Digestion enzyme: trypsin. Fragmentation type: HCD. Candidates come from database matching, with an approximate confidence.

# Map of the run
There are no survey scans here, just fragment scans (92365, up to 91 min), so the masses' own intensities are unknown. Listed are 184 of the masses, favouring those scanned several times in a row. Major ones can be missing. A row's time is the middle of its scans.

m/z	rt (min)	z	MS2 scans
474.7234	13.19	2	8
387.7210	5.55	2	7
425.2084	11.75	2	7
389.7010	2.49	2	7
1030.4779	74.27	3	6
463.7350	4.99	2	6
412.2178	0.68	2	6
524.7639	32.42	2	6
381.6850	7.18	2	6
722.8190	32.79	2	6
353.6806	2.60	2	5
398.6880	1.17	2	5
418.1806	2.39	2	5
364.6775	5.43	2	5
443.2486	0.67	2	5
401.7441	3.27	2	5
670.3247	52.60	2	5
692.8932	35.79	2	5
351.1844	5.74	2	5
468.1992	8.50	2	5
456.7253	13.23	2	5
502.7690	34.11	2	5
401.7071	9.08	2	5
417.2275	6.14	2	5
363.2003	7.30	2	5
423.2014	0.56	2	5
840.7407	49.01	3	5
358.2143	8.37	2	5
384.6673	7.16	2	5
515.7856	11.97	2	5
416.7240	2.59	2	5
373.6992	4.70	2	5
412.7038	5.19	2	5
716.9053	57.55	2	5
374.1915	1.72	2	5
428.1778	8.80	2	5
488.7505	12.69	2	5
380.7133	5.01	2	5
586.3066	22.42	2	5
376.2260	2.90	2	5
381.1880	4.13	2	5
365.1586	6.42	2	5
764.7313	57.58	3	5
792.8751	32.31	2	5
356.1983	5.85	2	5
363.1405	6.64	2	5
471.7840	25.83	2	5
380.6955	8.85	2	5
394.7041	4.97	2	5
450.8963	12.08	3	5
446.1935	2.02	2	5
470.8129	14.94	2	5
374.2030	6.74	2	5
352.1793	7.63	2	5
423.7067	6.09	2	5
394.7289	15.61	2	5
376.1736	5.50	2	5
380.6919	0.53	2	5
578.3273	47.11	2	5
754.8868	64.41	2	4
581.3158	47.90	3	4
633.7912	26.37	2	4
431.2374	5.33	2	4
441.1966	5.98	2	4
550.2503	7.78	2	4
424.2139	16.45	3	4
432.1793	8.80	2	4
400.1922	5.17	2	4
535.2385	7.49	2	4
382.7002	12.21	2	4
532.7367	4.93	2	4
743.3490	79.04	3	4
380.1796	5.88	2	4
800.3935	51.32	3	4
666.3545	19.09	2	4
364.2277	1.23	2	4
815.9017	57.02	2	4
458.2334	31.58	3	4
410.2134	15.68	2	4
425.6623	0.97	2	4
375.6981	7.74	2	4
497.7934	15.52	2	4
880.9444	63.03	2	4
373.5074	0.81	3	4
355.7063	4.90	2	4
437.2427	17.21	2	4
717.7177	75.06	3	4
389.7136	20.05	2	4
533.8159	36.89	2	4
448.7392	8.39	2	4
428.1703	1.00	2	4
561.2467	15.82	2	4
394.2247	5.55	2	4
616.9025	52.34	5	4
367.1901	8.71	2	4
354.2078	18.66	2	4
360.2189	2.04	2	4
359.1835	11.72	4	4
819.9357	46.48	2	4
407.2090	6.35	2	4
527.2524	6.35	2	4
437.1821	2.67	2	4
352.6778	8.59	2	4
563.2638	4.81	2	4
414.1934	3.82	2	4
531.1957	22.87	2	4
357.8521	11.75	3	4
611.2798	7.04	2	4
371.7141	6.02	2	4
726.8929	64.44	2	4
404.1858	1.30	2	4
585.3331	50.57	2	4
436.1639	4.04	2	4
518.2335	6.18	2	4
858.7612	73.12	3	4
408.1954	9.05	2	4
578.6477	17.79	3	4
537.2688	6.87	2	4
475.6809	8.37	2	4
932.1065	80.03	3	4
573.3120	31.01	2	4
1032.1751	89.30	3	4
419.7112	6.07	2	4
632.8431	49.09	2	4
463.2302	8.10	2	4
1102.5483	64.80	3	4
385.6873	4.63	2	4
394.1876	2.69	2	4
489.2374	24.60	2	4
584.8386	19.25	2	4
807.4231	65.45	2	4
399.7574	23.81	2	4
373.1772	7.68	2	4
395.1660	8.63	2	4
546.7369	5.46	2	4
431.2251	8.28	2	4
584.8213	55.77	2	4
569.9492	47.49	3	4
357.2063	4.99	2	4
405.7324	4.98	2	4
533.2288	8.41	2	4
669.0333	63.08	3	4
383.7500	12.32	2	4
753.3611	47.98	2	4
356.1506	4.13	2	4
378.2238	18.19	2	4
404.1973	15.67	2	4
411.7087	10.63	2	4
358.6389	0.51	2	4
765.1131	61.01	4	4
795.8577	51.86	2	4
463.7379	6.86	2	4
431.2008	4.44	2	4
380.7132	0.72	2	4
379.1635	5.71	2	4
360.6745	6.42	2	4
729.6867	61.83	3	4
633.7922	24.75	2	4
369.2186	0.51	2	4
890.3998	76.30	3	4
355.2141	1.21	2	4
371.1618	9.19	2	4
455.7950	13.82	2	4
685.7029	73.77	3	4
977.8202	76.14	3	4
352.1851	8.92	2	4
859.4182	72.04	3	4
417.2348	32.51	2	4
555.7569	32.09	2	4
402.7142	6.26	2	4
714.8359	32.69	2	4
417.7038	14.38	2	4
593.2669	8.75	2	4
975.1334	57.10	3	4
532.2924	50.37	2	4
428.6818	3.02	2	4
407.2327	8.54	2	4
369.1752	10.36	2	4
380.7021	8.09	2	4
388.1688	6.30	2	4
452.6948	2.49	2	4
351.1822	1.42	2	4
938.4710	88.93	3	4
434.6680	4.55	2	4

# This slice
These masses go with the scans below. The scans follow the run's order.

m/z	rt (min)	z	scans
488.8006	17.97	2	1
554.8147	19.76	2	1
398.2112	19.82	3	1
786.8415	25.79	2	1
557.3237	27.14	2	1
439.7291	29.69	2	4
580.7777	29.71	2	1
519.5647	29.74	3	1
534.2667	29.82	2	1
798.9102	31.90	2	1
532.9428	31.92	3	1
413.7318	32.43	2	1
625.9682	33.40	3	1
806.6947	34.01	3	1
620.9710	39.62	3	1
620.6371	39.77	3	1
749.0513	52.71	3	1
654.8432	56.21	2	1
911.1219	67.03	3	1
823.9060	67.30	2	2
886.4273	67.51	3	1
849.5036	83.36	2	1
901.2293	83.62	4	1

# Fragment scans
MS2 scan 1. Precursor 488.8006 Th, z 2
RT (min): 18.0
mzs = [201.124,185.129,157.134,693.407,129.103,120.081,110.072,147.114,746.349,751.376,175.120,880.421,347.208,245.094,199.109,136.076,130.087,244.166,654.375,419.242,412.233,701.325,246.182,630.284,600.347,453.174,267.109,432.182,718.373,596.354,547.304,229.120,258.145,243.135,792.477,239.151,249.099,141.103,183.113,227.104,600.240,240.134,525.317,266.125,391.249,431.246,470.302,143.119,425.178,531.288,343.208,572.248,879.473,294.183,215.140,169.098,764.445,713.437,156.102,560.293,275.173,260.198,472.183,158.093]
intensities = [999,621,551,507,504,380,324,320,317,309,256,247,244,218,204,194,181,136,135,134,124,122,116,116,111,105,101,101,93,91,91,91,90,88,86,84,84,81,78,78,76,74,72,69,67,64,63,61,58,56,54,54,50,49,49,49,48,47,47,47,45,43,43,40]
Candidate peptides:
1. AIVPALHQK (prob. 99%)
Fragment annotation: 147.114 y1; 275.173 y2; 412.233 y3; 525.317 y4; 596.354 y5; 693.407 y6; 347.208 y6 2+; 792.477 y7; 185.129 b2; 129.103 y1-H2O; 130.087 y1-NH3; 258.145 y2-NH3; 157.134 a2; 419.242 internal PALH; 547.304 internal PALHQ; 110.072 imm. H

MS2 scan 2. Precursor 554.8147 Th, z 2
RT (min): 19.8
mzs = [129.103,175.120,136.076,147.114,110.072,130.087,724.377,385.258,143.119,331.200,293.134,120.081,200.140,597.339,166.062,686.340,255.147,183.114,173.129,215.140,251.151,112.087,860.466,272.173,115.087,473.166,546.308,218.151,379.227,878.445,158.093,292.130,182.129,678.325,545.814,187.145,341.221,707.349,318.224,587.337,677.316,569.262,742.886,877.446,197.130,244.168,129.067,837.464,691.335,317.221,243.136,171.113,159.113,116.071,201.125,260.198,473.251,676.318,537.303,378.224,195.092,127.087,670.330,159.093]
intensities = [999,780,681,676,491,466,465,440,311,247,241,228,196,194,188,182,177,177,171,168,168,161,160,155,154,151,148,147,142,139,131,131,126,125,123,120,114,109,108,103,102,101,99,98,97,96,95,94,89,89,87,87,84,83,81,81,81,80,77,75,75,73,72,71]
Candidate peptides:
1. QNLRPDIPR (prob. 98%)
Fragment annotation: 175.120 y1; 272.173 y2; 385.258 y3; 597.339 y5; 724.377 b6; 837.464 b7; 158.093 y1-NH3; 255.147 y2-NH3; 707.349 b6-NH3; 545.814 precursor-H2O 2+; 546.308 precursor-NH3 2+; 112.087 imm. R-NH3

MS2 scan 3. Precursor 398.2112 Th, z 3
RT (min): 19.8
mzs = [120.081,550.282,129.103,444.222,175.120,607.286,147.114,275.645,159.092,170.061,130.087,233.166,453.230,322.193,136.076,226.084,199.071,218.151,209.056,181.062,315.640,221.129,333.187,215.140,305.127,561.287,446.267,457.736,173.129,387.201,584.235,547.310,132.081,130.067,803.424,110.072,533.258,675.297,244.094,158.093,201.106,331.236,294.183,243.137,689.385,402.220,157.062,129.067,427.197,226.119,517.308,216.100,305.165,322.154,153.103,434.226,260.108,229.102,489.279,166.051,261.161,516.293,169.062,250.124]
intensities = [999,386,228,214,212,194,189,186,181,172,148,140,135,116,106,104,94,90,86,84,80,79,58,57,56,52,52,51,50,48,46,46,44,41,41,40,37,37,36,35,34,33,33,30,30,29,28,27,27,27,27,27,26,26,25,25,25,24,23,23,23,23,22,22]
Candidate peptides:
1. FLENKDDIAK (prob. 99%)
Fragment annotation: 147.114 y1; 218.151 y2; 331.236 y3; 446.267 y4; 561.287 y5; 689.385 y6; 803.424 y7; 402.220 y7 2+; 261.161 b2; 129.103 y1-H2O; 130.087 y1-NH3; 457.736 y8-H2O 2+; 233.166 a2; 120.081 imm. F

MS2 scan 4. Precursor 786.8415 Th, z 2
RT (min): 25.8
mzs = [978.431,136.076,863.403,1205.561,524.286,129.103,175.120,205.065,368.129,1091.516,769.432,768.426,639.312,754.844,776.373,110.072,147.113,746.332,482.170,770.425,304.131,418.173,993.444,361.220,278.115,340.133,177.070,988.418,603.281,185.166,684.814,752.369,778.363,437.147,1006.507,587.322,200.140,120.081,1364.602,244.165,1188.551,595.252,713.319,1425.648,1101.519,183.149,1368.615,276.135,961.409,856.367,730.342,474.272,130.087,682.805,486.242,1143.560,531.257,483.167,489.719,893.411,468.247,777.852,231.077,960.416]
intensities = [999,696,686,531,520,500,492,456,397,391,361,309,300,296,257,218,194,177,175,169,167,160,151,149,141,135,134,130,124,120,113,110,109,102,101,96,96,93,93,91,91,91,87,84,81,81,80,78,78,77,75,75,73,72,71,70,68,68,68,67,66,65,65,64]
Candidate peptides:
1. M(ox)GYNIDSHDYSVR (prob. 99%)
Fragment annotation: 175.120 y1; 361.220 y3; 524.286 y4; 639.312 y5; 776.373 y6; 863.403 y7; 978.431 y8; 489.719 y8 2+; 1091.516 y9; 1205.561 y10; 603.281 y10 2+; 1368.615 y11; 684.814 y11 2+; 1425.648 y12; 713.319 y12 2+; 205.065 b2; 368.129 b3; 482.170 b4; 595.252 b5; 960.416 y8-H2O; 961.409 y8-NH3; 304.131 b3-CH4SO; 418.173 b4-CH4SO; 531.257 b5-CH4SO; 177.070 a2; 340.133 a3; 754.844 precursor-CH4SO 2+; 278.115 internal YN; 110.072 imm. H; 136.076 imm. Y

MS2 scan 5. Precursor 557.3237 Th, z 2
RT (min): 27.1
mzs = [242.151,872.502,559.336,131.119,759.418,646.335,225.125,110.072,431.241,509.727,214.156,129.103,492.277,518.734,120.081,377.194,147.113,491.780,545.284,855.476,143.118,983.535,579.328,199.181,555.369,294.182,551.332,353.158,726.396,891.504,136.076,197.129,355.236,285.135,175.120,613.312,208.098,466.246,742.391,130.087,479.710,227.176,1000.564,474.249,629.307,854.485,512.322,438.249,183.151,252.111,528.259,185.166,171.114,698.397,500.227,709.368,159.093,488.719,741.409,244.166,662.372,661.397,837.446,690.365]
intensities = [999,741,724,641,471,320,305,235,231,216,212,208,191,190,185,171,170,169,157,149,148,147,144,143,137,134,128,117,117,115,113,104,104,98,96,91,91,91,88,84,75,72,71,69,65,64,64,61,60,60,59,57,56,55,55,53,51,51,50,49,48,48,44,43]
Candidate peptides:
1. IQILTNHFK (prob. 99%)
Fragment annotation: 147.113 y1; 294.182 y2; 431.241 y3; 545.284 y4; 646.335 y5; 759.418 y6; 872.502 y7; 1000.564 y8; 242.151 b2; 355.236 b3; 129.103 y1-H2O; 130.087 y1-NH3; 528.259 y4-NH3; 629.307 y5-NH3; 741.409 y6-H2O; 742.391 y6-NH3; 854.485 y7-H2O; 855.476 y7-NH3; 983.535 y8-NH3; 491.780 y8-H2O 2+; 225.125 b2-NH3; 214.156 a2; 199.181 internal IL-CO; 227.176 internal IL; 252.111 internal NH; 285.135 internal HF; 353.158 internal TNH; 466.246 internal LTNH; 500.227 internal TNHF; 110.072 imm. H; 120.081 imm. F; 492.277 y8-H2O 2+ iso1

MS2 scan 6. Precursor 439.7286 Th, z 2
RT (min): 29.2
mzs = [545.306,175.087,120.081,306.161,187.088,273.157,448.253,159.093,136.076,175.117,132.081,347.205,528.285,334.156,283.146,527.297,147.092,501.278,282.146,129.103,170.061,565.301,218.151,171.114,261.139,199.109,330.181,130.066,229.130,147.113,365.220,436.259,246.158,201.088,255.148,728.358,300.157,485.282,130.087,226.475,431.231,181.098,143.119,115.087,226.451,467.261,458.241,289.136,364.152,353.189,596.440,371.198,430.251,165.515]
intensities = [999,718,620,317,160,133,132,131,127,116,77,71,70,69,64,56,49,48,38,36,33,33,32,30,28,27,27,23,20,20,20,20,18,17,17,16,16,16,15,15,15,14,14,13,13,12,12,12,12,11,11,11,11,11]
Candidate peptides:
1. FWPTTAR (prob. 99%)
Fragment annotation: 175.117 y1; 246.158 y2; 347.205 y3; 448.253 y4; 545.306 y5; 273.157 y5 2+; 334.156 b2; 229.130 y2-NH3; 330.181 y3-NH3; 431.231 y4-NH3; 527.297 y5-H2O; 528.285 y5-NH3; 306.161 a2; 171.114 internal PT-CO; 181.098 internal PT-H2O; 199.109 internal PT; 282.146 internal PTT-H2O; 300.157 internal PTT; 120.081 imm. F; 159.093 imm. W

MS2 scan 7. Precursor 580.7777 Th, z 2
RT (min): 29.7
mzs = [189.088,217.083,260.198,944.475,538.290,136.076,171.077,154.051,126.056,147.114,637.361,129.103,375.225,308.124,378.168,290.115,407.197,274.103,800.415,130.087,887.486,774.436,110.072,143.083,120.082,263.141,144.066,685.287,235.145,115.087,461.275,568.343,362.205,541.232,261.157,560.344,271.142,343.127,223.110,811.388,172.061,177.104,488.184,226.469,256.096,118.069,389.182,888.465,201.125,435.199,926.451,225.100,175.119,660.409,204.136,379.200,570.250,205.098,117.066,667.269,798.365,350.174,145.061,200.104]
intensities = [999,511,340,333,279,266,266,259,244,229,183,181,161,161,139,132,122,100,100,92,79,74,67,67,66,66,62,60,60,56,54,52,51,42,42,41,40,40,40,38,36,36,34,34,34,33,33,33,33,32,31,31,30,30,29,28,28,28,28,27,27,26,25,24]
Candidate peptides:
1. SEGSYVYDIK (prob. 99%)
Fragment annotation: 147.114 y1; 260.198 y2; 375.225 y3; 538.290 y4; 637.361 y5; 800.415 y6; 944.475 y8; 217.083 b2; 274.103 b3; 129.103 y1-H2O; 130.087 y1-NH3; 256.096 b3-H2O; 343.127 b4-H2O; 189.088 a2; 117.066 internal GS-CO; 145.061 internal GS; 235.145 internal YV-CO; 263.141 internal YV; 290.115 internal GSY-H2O; 308.124 internal GSY; 350.174 internal SYV; 378.168 internal VYD; 407.197 internal GSYV; 541.232 internal YVYD; 136.076 imm. Y
Likely also present: AAQLDVVVTNK/2 at m/z 579.33, with 143.083 b2; 261.157 y2; 271.142 b3; 362.205 y3; 461.275 y4; 560.344 y5; 774.436 y7

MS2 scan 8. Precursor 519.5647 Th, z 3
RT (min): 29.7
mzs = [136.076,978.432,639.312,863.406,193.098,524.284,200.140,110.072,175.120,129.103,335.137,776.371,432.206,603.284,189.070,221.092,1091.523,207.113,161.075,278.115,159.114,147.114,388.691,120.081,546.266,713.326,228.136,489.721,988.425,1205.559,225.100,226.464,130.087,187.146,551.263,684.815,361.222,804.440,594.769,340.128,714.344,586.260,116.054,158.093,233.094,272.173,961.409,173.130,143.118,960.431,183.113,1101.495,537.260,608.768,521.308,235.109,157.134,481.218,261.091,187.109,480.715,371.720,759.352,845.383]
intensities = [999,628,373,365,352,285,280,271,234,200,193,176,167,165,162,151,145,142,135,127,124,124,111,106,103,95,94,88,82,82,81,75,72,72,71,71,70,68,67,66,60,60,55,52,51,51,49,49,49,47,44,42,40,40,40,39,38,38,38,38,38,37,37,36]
Against scan 4, this peptide measures about 16.00 Da lighter. The peaks in common include that scan's y7, y8, y8 2+, y9, y10, y10 2+, y11 2+ and y12 2+. Shifted by that mass: scan 4's b2 to 189.070.
Candidate peptides:
1. MGYNIDSHDYSVR (prob. 99%)
Fragment annotation: 175.120 y1; 361.222 y3; 524.284 y4; 639.312 y5; 776.371 y6; 388.691 y6 2+; 863.406 y7; 432.206 y7 2+; 978.432 y8; 489.721 y8 2+; 1091.523 y9; 546.266 y9 2+; 1205.559 y10; 603.284 y10 2+; 684.815 y11 2+; 713.326 y12 2+; 189.070 b2; 158.093 y1-NH3; 759.352 y6-NH3; 960.431 y8-H2O; 961.409 y8-NH3; 480.715 y8-H2O 2+; 537.260 y9-H2O 2+; 594.769 y10-NH3 2+; 161.075 a2; 159.114 internal SV-CO; 187.109 internal SV; 193.098 internal GY-CO; 200.140 internal NI-CO; 221.092 internal GY; 225.100 internal SH; 228.136 internal NI; 278.115 internal YN; 335.137 internal GYN; 340.128 internal DSH; 110.072 imm. H; 136.076 imm. Y; 481.218 y8-H2O 2+ iso1

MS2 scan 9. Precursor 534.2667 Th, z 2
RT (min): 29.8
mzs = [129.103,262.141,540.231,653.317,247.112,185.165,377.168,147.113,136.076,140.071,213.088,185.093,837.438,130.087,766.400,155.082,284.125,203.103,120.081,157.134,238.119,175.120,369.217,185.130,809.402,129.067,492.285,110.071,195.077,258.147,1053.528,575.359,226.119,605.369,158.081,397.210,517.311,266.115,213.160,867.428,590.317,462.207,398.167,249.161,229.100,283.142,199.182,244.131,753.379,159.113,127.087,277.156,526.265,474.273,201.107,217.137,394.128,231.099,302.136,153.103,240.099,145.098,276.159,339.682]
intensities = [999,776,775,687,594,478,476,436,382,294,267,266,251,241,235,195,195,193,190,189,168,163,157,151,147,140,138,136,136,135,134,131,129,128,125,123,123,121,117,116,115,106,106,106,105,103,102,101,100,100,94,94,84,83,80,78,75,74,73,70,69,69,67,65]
Candidate peptides:
1. ETALLYDDK (prob. 99%)
Fragment annotation: 147.113 y1; 262.141 y2; 377.168 y3; 540.231 y4; 653.317 y5; 766.400 y6; 837.438 y7; 231.099 b2; 302.136 b3; 129.103 y1-H2O; 130.087 y1-NH3; 244.131 y2-H2O; 213.088 b2-H2O; 284.125 b3-H2O; 397.210 b4-H2O; 203.103 a2; 157.134 internal AL-CO; 185.130 internal AL; 249.161 internal LY-CO; 277.156 internal LY; 394.128 internal YDD; 136.076 imm. Y

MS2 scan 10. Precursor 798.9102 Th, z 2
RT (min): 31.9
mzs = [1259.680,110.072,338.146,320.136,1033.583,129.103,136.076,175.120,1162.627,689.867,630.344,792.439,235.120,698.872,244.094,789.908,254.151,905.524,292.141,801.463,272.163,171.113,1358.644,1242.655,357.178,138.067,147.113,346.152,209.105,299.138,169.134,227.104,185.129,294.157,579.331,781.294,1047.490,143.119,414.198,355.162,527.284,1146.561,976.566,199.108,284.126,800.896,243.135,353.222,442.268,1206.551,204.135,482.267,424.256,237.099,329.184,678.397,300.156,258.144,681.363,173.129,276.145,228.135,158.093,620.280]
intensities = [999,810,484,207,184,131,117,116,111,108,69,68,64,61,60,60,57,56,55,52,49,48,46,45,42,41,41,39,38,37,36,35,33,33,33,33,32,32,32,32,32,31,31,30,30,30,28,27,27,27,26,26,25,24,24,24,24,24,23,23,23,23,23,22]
Candidate peptides:
1. EAHPEGAINVQIYR (prob. 99%)
Fragment annotation: 175.120 y1; 579.331 y4; 678.397 y5; 792.439 y6; 905.524 y7; 976.566 y8; 1033.583 y9; 1162.627 y10; 1259.680 y11; 630.344 y11 2+; 698.872 y12 2+; 338.146 b3; 1146.561 b11; 158.093 y1-NH3; 1242.655 y11-NH3; 689.867 y12-H2O 2+; 320.136 b3-H2O; 789.908 precursor-H2O 2+; 185.129 internal AI; 199.108 internal PE-CO; 209.105 internal AH; 227.104 internal PE; 228.135 internal IN; 235.120 internal HP; 284.126 internal PEG; 355.162 internal PEGA; 110.072 imm. H; 136.076 imm. Y

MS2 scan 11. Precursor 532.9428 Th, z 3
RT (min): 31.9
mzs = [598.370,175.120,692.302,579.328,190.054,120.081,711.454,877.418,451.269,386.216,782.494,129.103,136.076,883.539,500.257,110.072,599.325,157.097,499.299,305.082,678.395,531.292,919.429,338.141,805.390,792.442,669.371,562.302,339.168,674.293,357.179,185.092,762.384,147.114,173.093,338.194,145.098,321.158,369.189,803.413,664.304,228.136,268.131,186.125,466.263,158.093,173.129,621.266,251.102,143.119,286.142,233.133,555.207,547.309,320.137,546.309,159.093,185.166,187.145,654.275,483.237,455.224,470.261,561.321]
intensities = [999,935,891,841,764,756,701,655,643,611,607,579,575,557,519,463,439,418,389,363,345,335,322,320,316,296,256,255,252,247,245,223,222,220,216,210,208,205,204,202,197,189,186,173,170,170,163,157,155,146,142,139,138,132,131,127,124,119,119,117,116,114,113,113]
Same neutral mass as scan 10, at another charge and at about the same time. Recurring here: that scan's y1, y4, y5 and y6.
Candidate peptides:
1. EAHPEGAINVQIYR (prob. 99%)
Fragment annotation: 175.120 y1; 451.269 y3; 579.328 y4; 678.395 y5; 792.442 y6; 621.266 b6; 692.302 b7; 805.390 b8; 919.429 b9; 158.093 y1-NH3; 321.158 y2-NH3; 561.321 y4-H2O; 562.302 y4-NH3; 320.137 b3-H2O; 674.293 b7-H2O; 173.093 a2; 664.304 a7; 110.072 imm. H; 136.076 imm. Y

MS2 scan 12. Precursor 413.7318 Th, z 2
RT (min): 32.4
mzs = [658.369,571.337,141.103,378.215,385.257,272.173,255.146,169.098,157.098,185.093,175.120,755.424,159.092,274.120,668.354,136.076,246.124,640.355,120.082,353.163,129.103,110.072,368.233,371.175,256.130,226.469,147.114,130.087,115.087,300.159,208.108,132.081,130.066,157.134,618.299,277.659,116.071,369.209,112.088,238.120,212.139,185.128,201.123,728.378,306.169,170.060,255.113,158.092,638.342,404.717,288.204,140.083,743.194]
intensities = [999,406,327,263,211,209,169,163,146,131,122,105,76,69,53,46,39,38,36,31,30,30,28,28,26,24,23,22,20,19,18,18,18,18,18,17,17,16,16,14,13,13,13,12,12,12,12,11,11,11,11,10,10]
Candidate peptides:
1. APSWLPR (prob. 99%)
Fragment annotation: 175.120 y1; 272.173 y2; 385.257 y3; 571.337 y4; 658.369 y5; 755.424 y6; 378.215 y6 2+; 169.098 b2; 256.130 b3; 158.092 y1-NH3; 255.146 y2-NH3; 368.233 y3-NH3; 277.659 y4-NH3 2+; 640.355 y5-H2O; 369.209 y6-H2O 2+; 238.120 b3-H2O; 141.103 a2; 157.098 internal PS-CO; 185.093 internal PS; 246.124 internal SW-CO; 274.120 internal SW; 353.163 internal PSW-H2O; 371.175 internal PSW; 112.088 imm. R-NH3; 159.092 imm. W

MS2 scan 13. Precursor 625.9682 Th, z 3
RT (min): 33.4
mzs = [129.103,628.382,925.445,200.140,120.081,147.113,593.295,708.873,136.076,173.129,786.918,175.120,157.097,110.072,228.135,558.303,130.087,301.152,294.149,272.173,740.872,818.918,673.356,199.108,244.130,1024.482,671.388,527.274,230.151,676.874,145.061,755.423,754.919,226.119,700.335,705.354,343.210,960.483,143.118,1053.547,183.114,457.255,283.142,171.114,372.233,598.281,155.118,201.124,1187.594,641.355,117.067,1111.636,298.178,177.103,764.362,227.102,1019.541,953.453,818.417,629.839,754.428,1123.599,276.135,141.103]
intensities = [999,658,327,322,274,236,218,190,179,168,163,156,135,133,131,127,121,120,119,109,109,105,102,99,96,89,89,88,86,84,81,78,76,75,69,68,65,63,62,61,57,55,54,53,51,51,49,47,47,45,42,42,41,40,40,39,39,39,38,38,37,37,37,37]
Candidate peptides:
1. KNEPEPSFEM(ox)LTNPAR (prob. 90%)
Fragment annotation: 175.120 y1; 343.210 y3; 457.255 y4; 558.303 y5; 671.388 y6; 818.417 y7; 598.281 b5; 754.428 y7-CH4SO; 226.119 b2-NH3; 764.362 b7-H2O; 120.081 imm. F

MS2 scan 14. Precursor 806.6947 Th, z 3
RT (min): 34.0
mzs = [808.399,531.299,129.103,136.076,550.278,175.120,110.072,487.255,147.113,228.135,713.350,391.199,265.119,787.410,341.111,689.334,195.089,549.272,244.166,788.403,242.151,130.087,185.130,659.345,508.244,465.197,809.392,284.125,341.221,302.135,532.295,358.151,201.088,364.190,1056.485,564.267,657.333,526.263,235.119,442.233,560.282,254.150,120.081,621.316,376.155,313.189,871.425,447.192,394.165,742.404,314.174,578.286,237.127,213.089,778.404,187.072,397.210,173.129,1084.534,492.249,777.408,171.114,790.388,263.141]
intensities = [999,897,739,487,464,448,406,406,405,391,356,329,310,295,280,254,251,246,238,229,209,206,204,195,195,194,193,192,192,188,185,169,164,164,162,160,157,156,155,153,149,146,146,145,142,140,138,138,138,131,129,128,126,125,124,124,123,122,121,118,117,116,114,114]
Candidate peptides:
1. GETSQDVTMAENVNAGTPEPENK (prob. 90%)
Fragment annotation: 147.113 y1; 487.255 y4; 713.350 y6; 871.425 y8; 578.286 y11 2+; 187.072 b2; 129.103 y1-H2O; 130.087 y1-NH3

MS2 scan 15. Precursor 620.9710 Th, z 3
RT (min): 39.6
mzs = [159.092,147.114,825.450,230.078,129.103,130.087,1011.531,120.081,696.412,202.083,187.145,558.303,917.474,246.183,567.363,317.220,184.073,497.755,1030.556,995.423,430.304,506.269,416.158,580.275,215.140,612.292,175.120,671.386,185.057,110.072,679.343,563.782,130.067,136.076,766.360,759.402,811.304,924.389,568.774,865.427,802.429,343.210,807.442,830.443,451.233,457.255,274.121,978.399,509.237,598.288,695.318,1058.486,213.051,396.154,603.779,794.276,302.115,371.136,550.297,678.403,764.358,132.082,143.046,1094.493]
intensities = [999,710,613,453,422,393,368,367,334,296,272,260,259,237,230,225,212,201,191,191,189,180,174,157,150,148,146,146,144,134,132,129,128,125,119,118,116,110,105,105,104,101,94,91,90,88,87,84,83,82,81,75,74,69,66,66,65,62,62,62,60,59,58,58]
Candidate peptides:
1. KNEPEPSFEMLTNPAR as its M+1 isotope (prob. 90%)
Fragment annotation: 175.120 y1; 343.210 y3; 457.255 y4; 558.303 y5; 671.386 y6; 802.429 y7; 598.288 b5; 1058.486 b9; 451.233 b4-H2O; 580.275 b5-H2O; 764.358 b7-H2O; 120.081 imm. F

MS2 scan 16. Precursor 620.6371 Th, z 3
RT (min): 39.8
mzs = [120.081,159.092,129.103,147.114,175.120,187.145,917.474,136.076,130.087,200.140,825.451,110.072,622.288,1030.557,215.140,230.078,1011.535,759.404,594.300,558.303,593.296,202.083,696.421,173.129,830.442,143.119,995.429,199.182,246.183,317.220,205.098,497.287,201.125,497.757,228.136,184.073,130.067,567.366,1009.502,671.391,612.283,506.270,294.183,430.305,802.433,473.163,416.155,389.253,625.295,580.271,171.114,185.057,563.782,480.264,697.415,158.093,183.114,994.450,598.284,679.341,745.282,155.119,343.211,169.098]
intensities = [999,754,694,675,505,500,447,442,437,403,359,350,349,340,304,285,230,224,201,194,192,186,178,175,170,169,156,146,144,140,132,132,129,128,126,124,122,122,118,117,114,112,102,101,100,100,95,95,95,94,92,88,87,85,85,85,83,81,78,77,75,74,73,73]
Compared with scan 13, the neutral mass is about 15.99 Da lighter. The peaks in common include scan 13's b5, y1, y3, y5 and y6. Shifted by that mass: that scan's y7 to 802.433.
Candidate peptides:
1. KNEPEPSFEMLTNPAR (prob. 90%)
Fragment annotation: 175.120 y1; 343.211 y3; 558.303 y5; 671.391 y6; 802.433 y7; 598.284 b5; 158.093 y1-NH3; 580.271 b5-H2O; 120.081 imm. F

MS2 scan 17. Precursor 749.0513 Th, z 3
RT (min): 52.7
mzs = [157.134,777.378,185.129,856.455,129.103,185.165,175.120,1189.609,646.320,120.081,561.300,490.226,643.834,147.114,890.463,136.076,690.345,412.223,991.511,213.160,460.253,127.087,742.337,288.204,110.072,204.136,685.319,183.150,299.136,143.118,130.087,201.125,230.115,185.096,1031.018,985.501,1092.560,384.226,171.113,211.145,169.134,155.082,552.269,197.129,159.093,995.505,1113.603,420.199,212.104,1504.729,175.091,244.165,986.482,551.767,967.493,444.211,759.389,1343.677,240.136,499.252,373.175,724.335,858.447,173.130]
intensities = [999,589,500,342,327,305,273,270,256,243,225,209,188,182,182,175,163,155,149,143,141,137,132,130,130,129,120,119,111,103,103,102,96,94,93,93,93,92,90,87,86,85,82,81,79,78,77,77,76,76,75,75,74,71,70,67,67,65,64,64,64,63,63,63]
Candidate peptides:
1. ALAGTVDIDFEKEPIGVGNDGK (prob. 99%)
Fragment annotation: 147.114 y1; 204.136 y2; 490.226 y5; 646.320 y7; 759.389 y8; 985.501 y10; 1113.603 y11; 1504.729 y14; 995.505 y19 2+; 1031.018 y20 2+; 185.129 b2; 856.455 b9; 129.103 y1-H2O; 130.087 y1-NH3; 967.493 y10-H2O; 986.482 y19-H2O 2+; 157.134 a2; 212.104 internal AGT-H2O; 230.115 internal AGT; 373.175 internal GTVD; 120.081 imm. F

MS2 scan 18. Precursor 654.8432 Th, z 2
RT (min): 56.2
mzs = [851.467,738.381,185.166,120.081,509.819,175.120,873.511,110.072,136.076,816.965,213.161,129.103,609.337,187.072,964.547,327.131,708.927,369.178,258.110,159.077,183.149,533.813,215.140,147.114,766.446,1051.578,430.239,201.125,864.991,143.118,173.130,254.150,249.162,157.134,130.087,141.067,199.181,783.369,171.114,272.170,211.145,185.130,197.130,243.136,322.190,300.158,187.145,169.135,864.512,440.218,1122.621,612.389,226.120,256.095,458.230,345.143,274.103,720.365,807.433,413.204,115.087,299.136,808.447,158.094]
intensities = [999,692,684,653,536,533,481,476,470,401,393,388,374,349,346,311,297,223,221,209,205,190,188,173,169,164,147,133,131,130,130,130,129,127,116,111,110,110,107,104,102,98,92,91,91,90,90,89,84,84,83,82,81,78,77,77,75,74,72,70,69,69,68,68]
Candidate peptides:
1. ADASLLESTVFR (prob. 99%)
Fragment annotation: 175.120 y1; 322.190 y2; 609.337 y5; 738.381 y6; 851.467 y7; 964.547 y8; 1051.578 y9; 1122.621 y10; 187.072 b2; 258.110 b3; 345.143 b4; 458.230 b5; 158.094 y1-NH3; 720.365 y6-H2O; 327.131 b4-H2O; 440.218 b5-H2O; 159.077 a2; 256.095 internal DAS-H2O; 274.103 internal DAS; 120.081 imm. F

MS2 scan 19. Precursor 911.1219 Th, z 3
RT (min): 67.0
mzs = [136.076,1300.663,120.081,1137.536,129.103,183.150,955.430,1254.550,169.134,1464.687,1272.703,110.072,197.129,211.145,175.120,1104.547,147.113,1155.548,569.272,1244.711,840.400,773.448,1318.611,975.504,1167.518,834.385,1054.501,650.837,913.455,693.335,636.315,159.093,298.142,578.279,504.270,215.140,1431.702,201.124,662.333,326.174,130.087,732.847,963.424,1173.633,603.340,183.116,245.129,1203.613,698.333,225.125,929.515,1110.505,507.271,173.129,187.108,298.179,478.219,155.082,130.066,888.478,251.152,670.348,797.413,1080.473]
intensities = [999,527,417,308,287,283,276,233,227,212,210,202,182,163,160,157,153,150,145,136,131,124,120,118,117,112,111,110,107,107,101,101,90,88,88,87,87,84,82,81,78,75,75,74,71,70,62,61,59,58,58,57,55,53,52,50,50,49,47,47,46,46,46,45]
Candidate peptides:
1. HLQQEGFDVTYLPVESDGLVDLEK (prob. 99%)
Fragment annotation: 147.113 y1; 504.270 y4; 603.340 y5; 773.448 y7; 888.478 y8; 975.504 y9; 1104.547 y10; 1203.613 y11; 1300.663 y12; 650.837 y12 2+; 251.152 b2; 507.271 b4; 636.315 b5; 693.335 b6; 840.400 b7; 955.430 b8; 478.219 b8 2+; 1054.501 b9; 1155.548 b10; 578.279 b10 2+; 1318.611 b11; 1431.702 b12; 129.103 y1-H2O; 130.087 y1-NH3; 130.066 y2-NH3 2+; 245.129 b4-H2O 2+; 1137.536 b10-H2O; 569.272 b10-H2O 2+; 913.455 b16-H2O 2+; 169.134 internal PV-CO; 173.129 internal VT-CO; 183.116 internal VT-H2O; 183.150 internal LP-CO; 197.129 internal PV; 201.124 internal VT; 211.145 internal LP; 326.174 internal PVE; 110.072 imm. H; 120.081 imm. F; 136.076 imm. Y

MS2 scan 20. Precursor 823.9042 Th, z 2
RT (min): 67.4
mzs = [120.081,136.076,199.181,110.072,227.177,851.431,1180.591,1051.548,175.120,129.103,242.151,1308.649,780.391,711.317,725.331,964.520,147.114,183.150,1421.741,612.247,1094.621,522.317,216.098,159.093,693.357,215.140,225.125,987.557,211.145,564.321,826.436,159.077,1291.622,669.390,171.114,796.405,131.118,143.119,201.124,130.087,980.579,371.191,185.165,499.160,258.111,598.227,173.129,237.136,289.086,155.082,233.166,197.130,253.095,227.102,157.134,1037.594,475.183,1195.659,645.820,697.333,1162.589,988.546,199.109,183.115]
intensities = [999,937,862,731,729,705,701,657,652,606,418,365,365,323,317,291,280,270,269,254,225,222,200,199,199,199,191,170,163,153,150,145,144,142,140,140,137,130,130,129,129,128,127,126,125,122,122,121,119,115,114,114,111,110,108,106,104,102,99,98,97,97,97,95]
Candidate peptides:
1. (ac)-MDYTGGPTLFPLHR (prob. 99%)
Fragment annotation: 175.120 y1; 522.317 y4; 669.390 y5; 980.579 y8; 1037.594 y9; 1094.621 y10; 1195.659 y11; 289.086 b2; 216.098 internal TGG; 110.072 imm. H; 120.081 imm. F; 136.076 imm. Y

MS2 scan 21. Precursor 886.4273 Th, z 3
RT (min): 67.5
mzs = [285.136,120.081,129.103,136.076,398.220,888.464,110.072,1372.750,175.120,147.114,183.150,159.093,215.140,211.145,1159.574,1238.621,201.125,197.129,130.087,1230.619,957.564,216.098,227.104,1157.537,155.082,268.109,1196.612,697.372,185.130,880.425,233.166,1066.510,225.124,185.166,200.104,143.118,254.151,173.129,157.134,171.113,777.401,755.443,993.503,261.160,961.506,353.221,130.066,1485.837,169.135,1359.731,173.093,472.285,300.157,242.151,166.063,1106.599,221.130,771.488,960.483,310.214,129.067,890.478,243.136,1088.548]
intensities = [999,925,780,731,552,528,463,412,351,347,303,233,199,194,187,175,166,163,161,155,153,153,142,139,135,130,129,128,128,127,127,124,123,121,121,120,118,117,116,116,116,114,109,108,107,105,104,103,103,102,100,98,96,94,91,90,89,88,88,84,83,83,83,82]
Candidate peptides:
1. ARDVPEATAMDYVGGYALALDMTAR (prob. 75%)
2. something unlisted (prob. 25%)
Fragment annotation: 175.120 y1; 777.401 y7; 890.478 y8; 961.506 y9; 1238.621 y12; 1157.537 b11; 880.425 precursor-H2O 3+; 136.076 imm. Y

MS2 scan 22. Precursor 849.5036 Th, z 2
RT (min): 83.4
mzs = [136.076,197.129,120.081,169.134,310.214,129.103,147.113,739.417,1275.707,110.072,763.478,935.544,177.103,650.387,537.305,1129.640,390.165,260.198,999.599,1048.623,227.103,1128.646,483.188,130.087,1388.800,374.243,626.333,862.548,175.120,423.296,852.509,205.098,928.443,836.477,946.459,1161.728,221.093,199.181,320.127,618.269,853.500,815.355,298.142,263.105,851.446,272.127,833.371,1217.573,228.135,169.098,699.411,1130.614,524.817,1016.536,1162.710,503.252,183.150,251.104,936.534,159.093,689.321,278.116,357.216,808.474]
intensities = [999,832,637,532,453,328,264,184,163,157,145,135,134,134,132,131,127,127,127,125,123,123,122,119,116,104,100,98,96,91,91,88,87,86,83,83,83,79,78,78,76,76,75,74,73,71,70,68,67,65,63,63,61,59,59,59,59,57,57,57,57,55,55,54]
Candidate peptides:
1. PVILFEHVLLYNLK (prob. 99%)
Fragment annotation: 147.113 y1; 260.198 y2; 374.243 y3; 537.305 y4; 650.387 y5; 763.478 y6; 862.548 y7; 999.599 y8; 1128.646 y9; 1275.707 y10; 1388.800 y11; 197.129 b2; 310.214 b3; 423.296 b4; 699.411 b6; 836.477 b7; 935.544 b8; 1048.623 b9; 524.817 b9 2+; 129.103 y1-H2O; 130.087 y1-NH3; 357.216 y3-NH3; 169.134 a2; 808.474 a7; 228.135 internal NL; 278.116 internal YN; 110.072 imm. H; 120.081 imm. F; 136.076 imm. Y; 1129.640 y9 iso1

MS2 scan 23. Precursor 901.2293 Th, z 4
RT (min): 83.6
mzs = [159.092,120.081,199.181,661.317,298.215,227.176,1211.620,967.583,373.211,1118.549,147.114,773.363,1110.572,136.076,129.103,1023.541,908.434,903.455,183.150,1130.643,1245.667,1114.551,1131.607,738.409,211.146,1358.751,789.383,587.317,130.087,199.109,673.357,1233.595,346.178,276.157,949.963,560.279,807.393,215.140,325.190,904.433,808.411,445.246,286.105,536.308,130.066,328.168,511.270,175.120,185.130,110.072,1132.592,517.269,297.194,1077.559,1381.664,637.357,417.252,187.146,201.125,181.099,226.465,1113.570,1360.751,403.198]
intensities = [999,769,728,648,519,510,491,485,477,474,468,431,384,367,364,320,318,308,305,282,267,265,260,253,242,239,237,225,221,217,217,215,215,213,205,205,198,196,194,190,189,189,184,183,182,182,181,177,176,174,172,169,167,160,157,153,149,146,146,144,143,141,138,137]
Candidate peptides:
1. LIALMSAIVLEEHPGTTIVTDSVTSDGLTTFIEK (prob. 90%)
Fragment annotation: 147.114 y1; 276.157 y2; 536.308 y4; 637.357 y5; 738.409 y6; 1023.541 y9; 1110.572 y10; 1211.620 y11; 227.176 b2; 298.215 b3; 129.103 y1-H2O; 130.087 y1-NH3; 199.181 a2; 373.211 internal GTTI; 110.072 imm. H; 120.081 imm. F

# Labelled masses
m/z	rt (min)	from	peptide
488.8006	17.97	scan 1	AIVPALHQK
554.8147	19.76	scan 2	QNLRPDIPR
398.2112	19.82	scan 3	FLENKDDIAK
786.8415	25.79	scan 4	M(ox)GYNIDSHDYSVR
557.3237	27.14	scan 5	IQILTNHFK
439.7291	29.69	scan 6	FWPTTAR
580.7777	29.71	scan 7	SEGSYVYDIK
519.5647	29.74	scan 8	MGYNIDSHDYSVR
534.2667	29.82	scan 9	ETALLYDDK
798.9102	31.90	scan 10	EAHPEGAINVQIYR
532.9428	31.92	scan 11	EAHPEGAINVQIYR
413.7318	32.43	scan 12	APSWLPR
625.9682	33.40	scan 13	KNEPEPSFEM(ox)LTNPAR
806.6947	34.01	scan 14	GETSQDVTMAENVNAGTPEPENK
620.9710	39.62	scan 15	KNEPEPSFEMLTNPAR as its M+1 isotope
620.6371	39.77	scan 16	KNEPEPSFEMLTNPAR
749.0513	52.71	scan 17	ALAGTVDIDFEKEPIGVGNDGK
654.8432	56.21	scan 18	ADASLLESTVFR
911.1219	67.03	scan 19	HLQQEGFDVTYLPVESDGLVDLEK
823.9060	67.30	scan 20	(ac)-MDYTGGPTLFPLHR
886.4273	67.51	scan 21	ARDVPEATAMDYVGGYALALDMTAR (uncertain)
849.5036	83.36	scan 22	PVILFEHVLLYNLK
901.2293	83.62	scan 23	LIALMSAIVLEEHPGTTIVTDSVTSDGLTTFIEK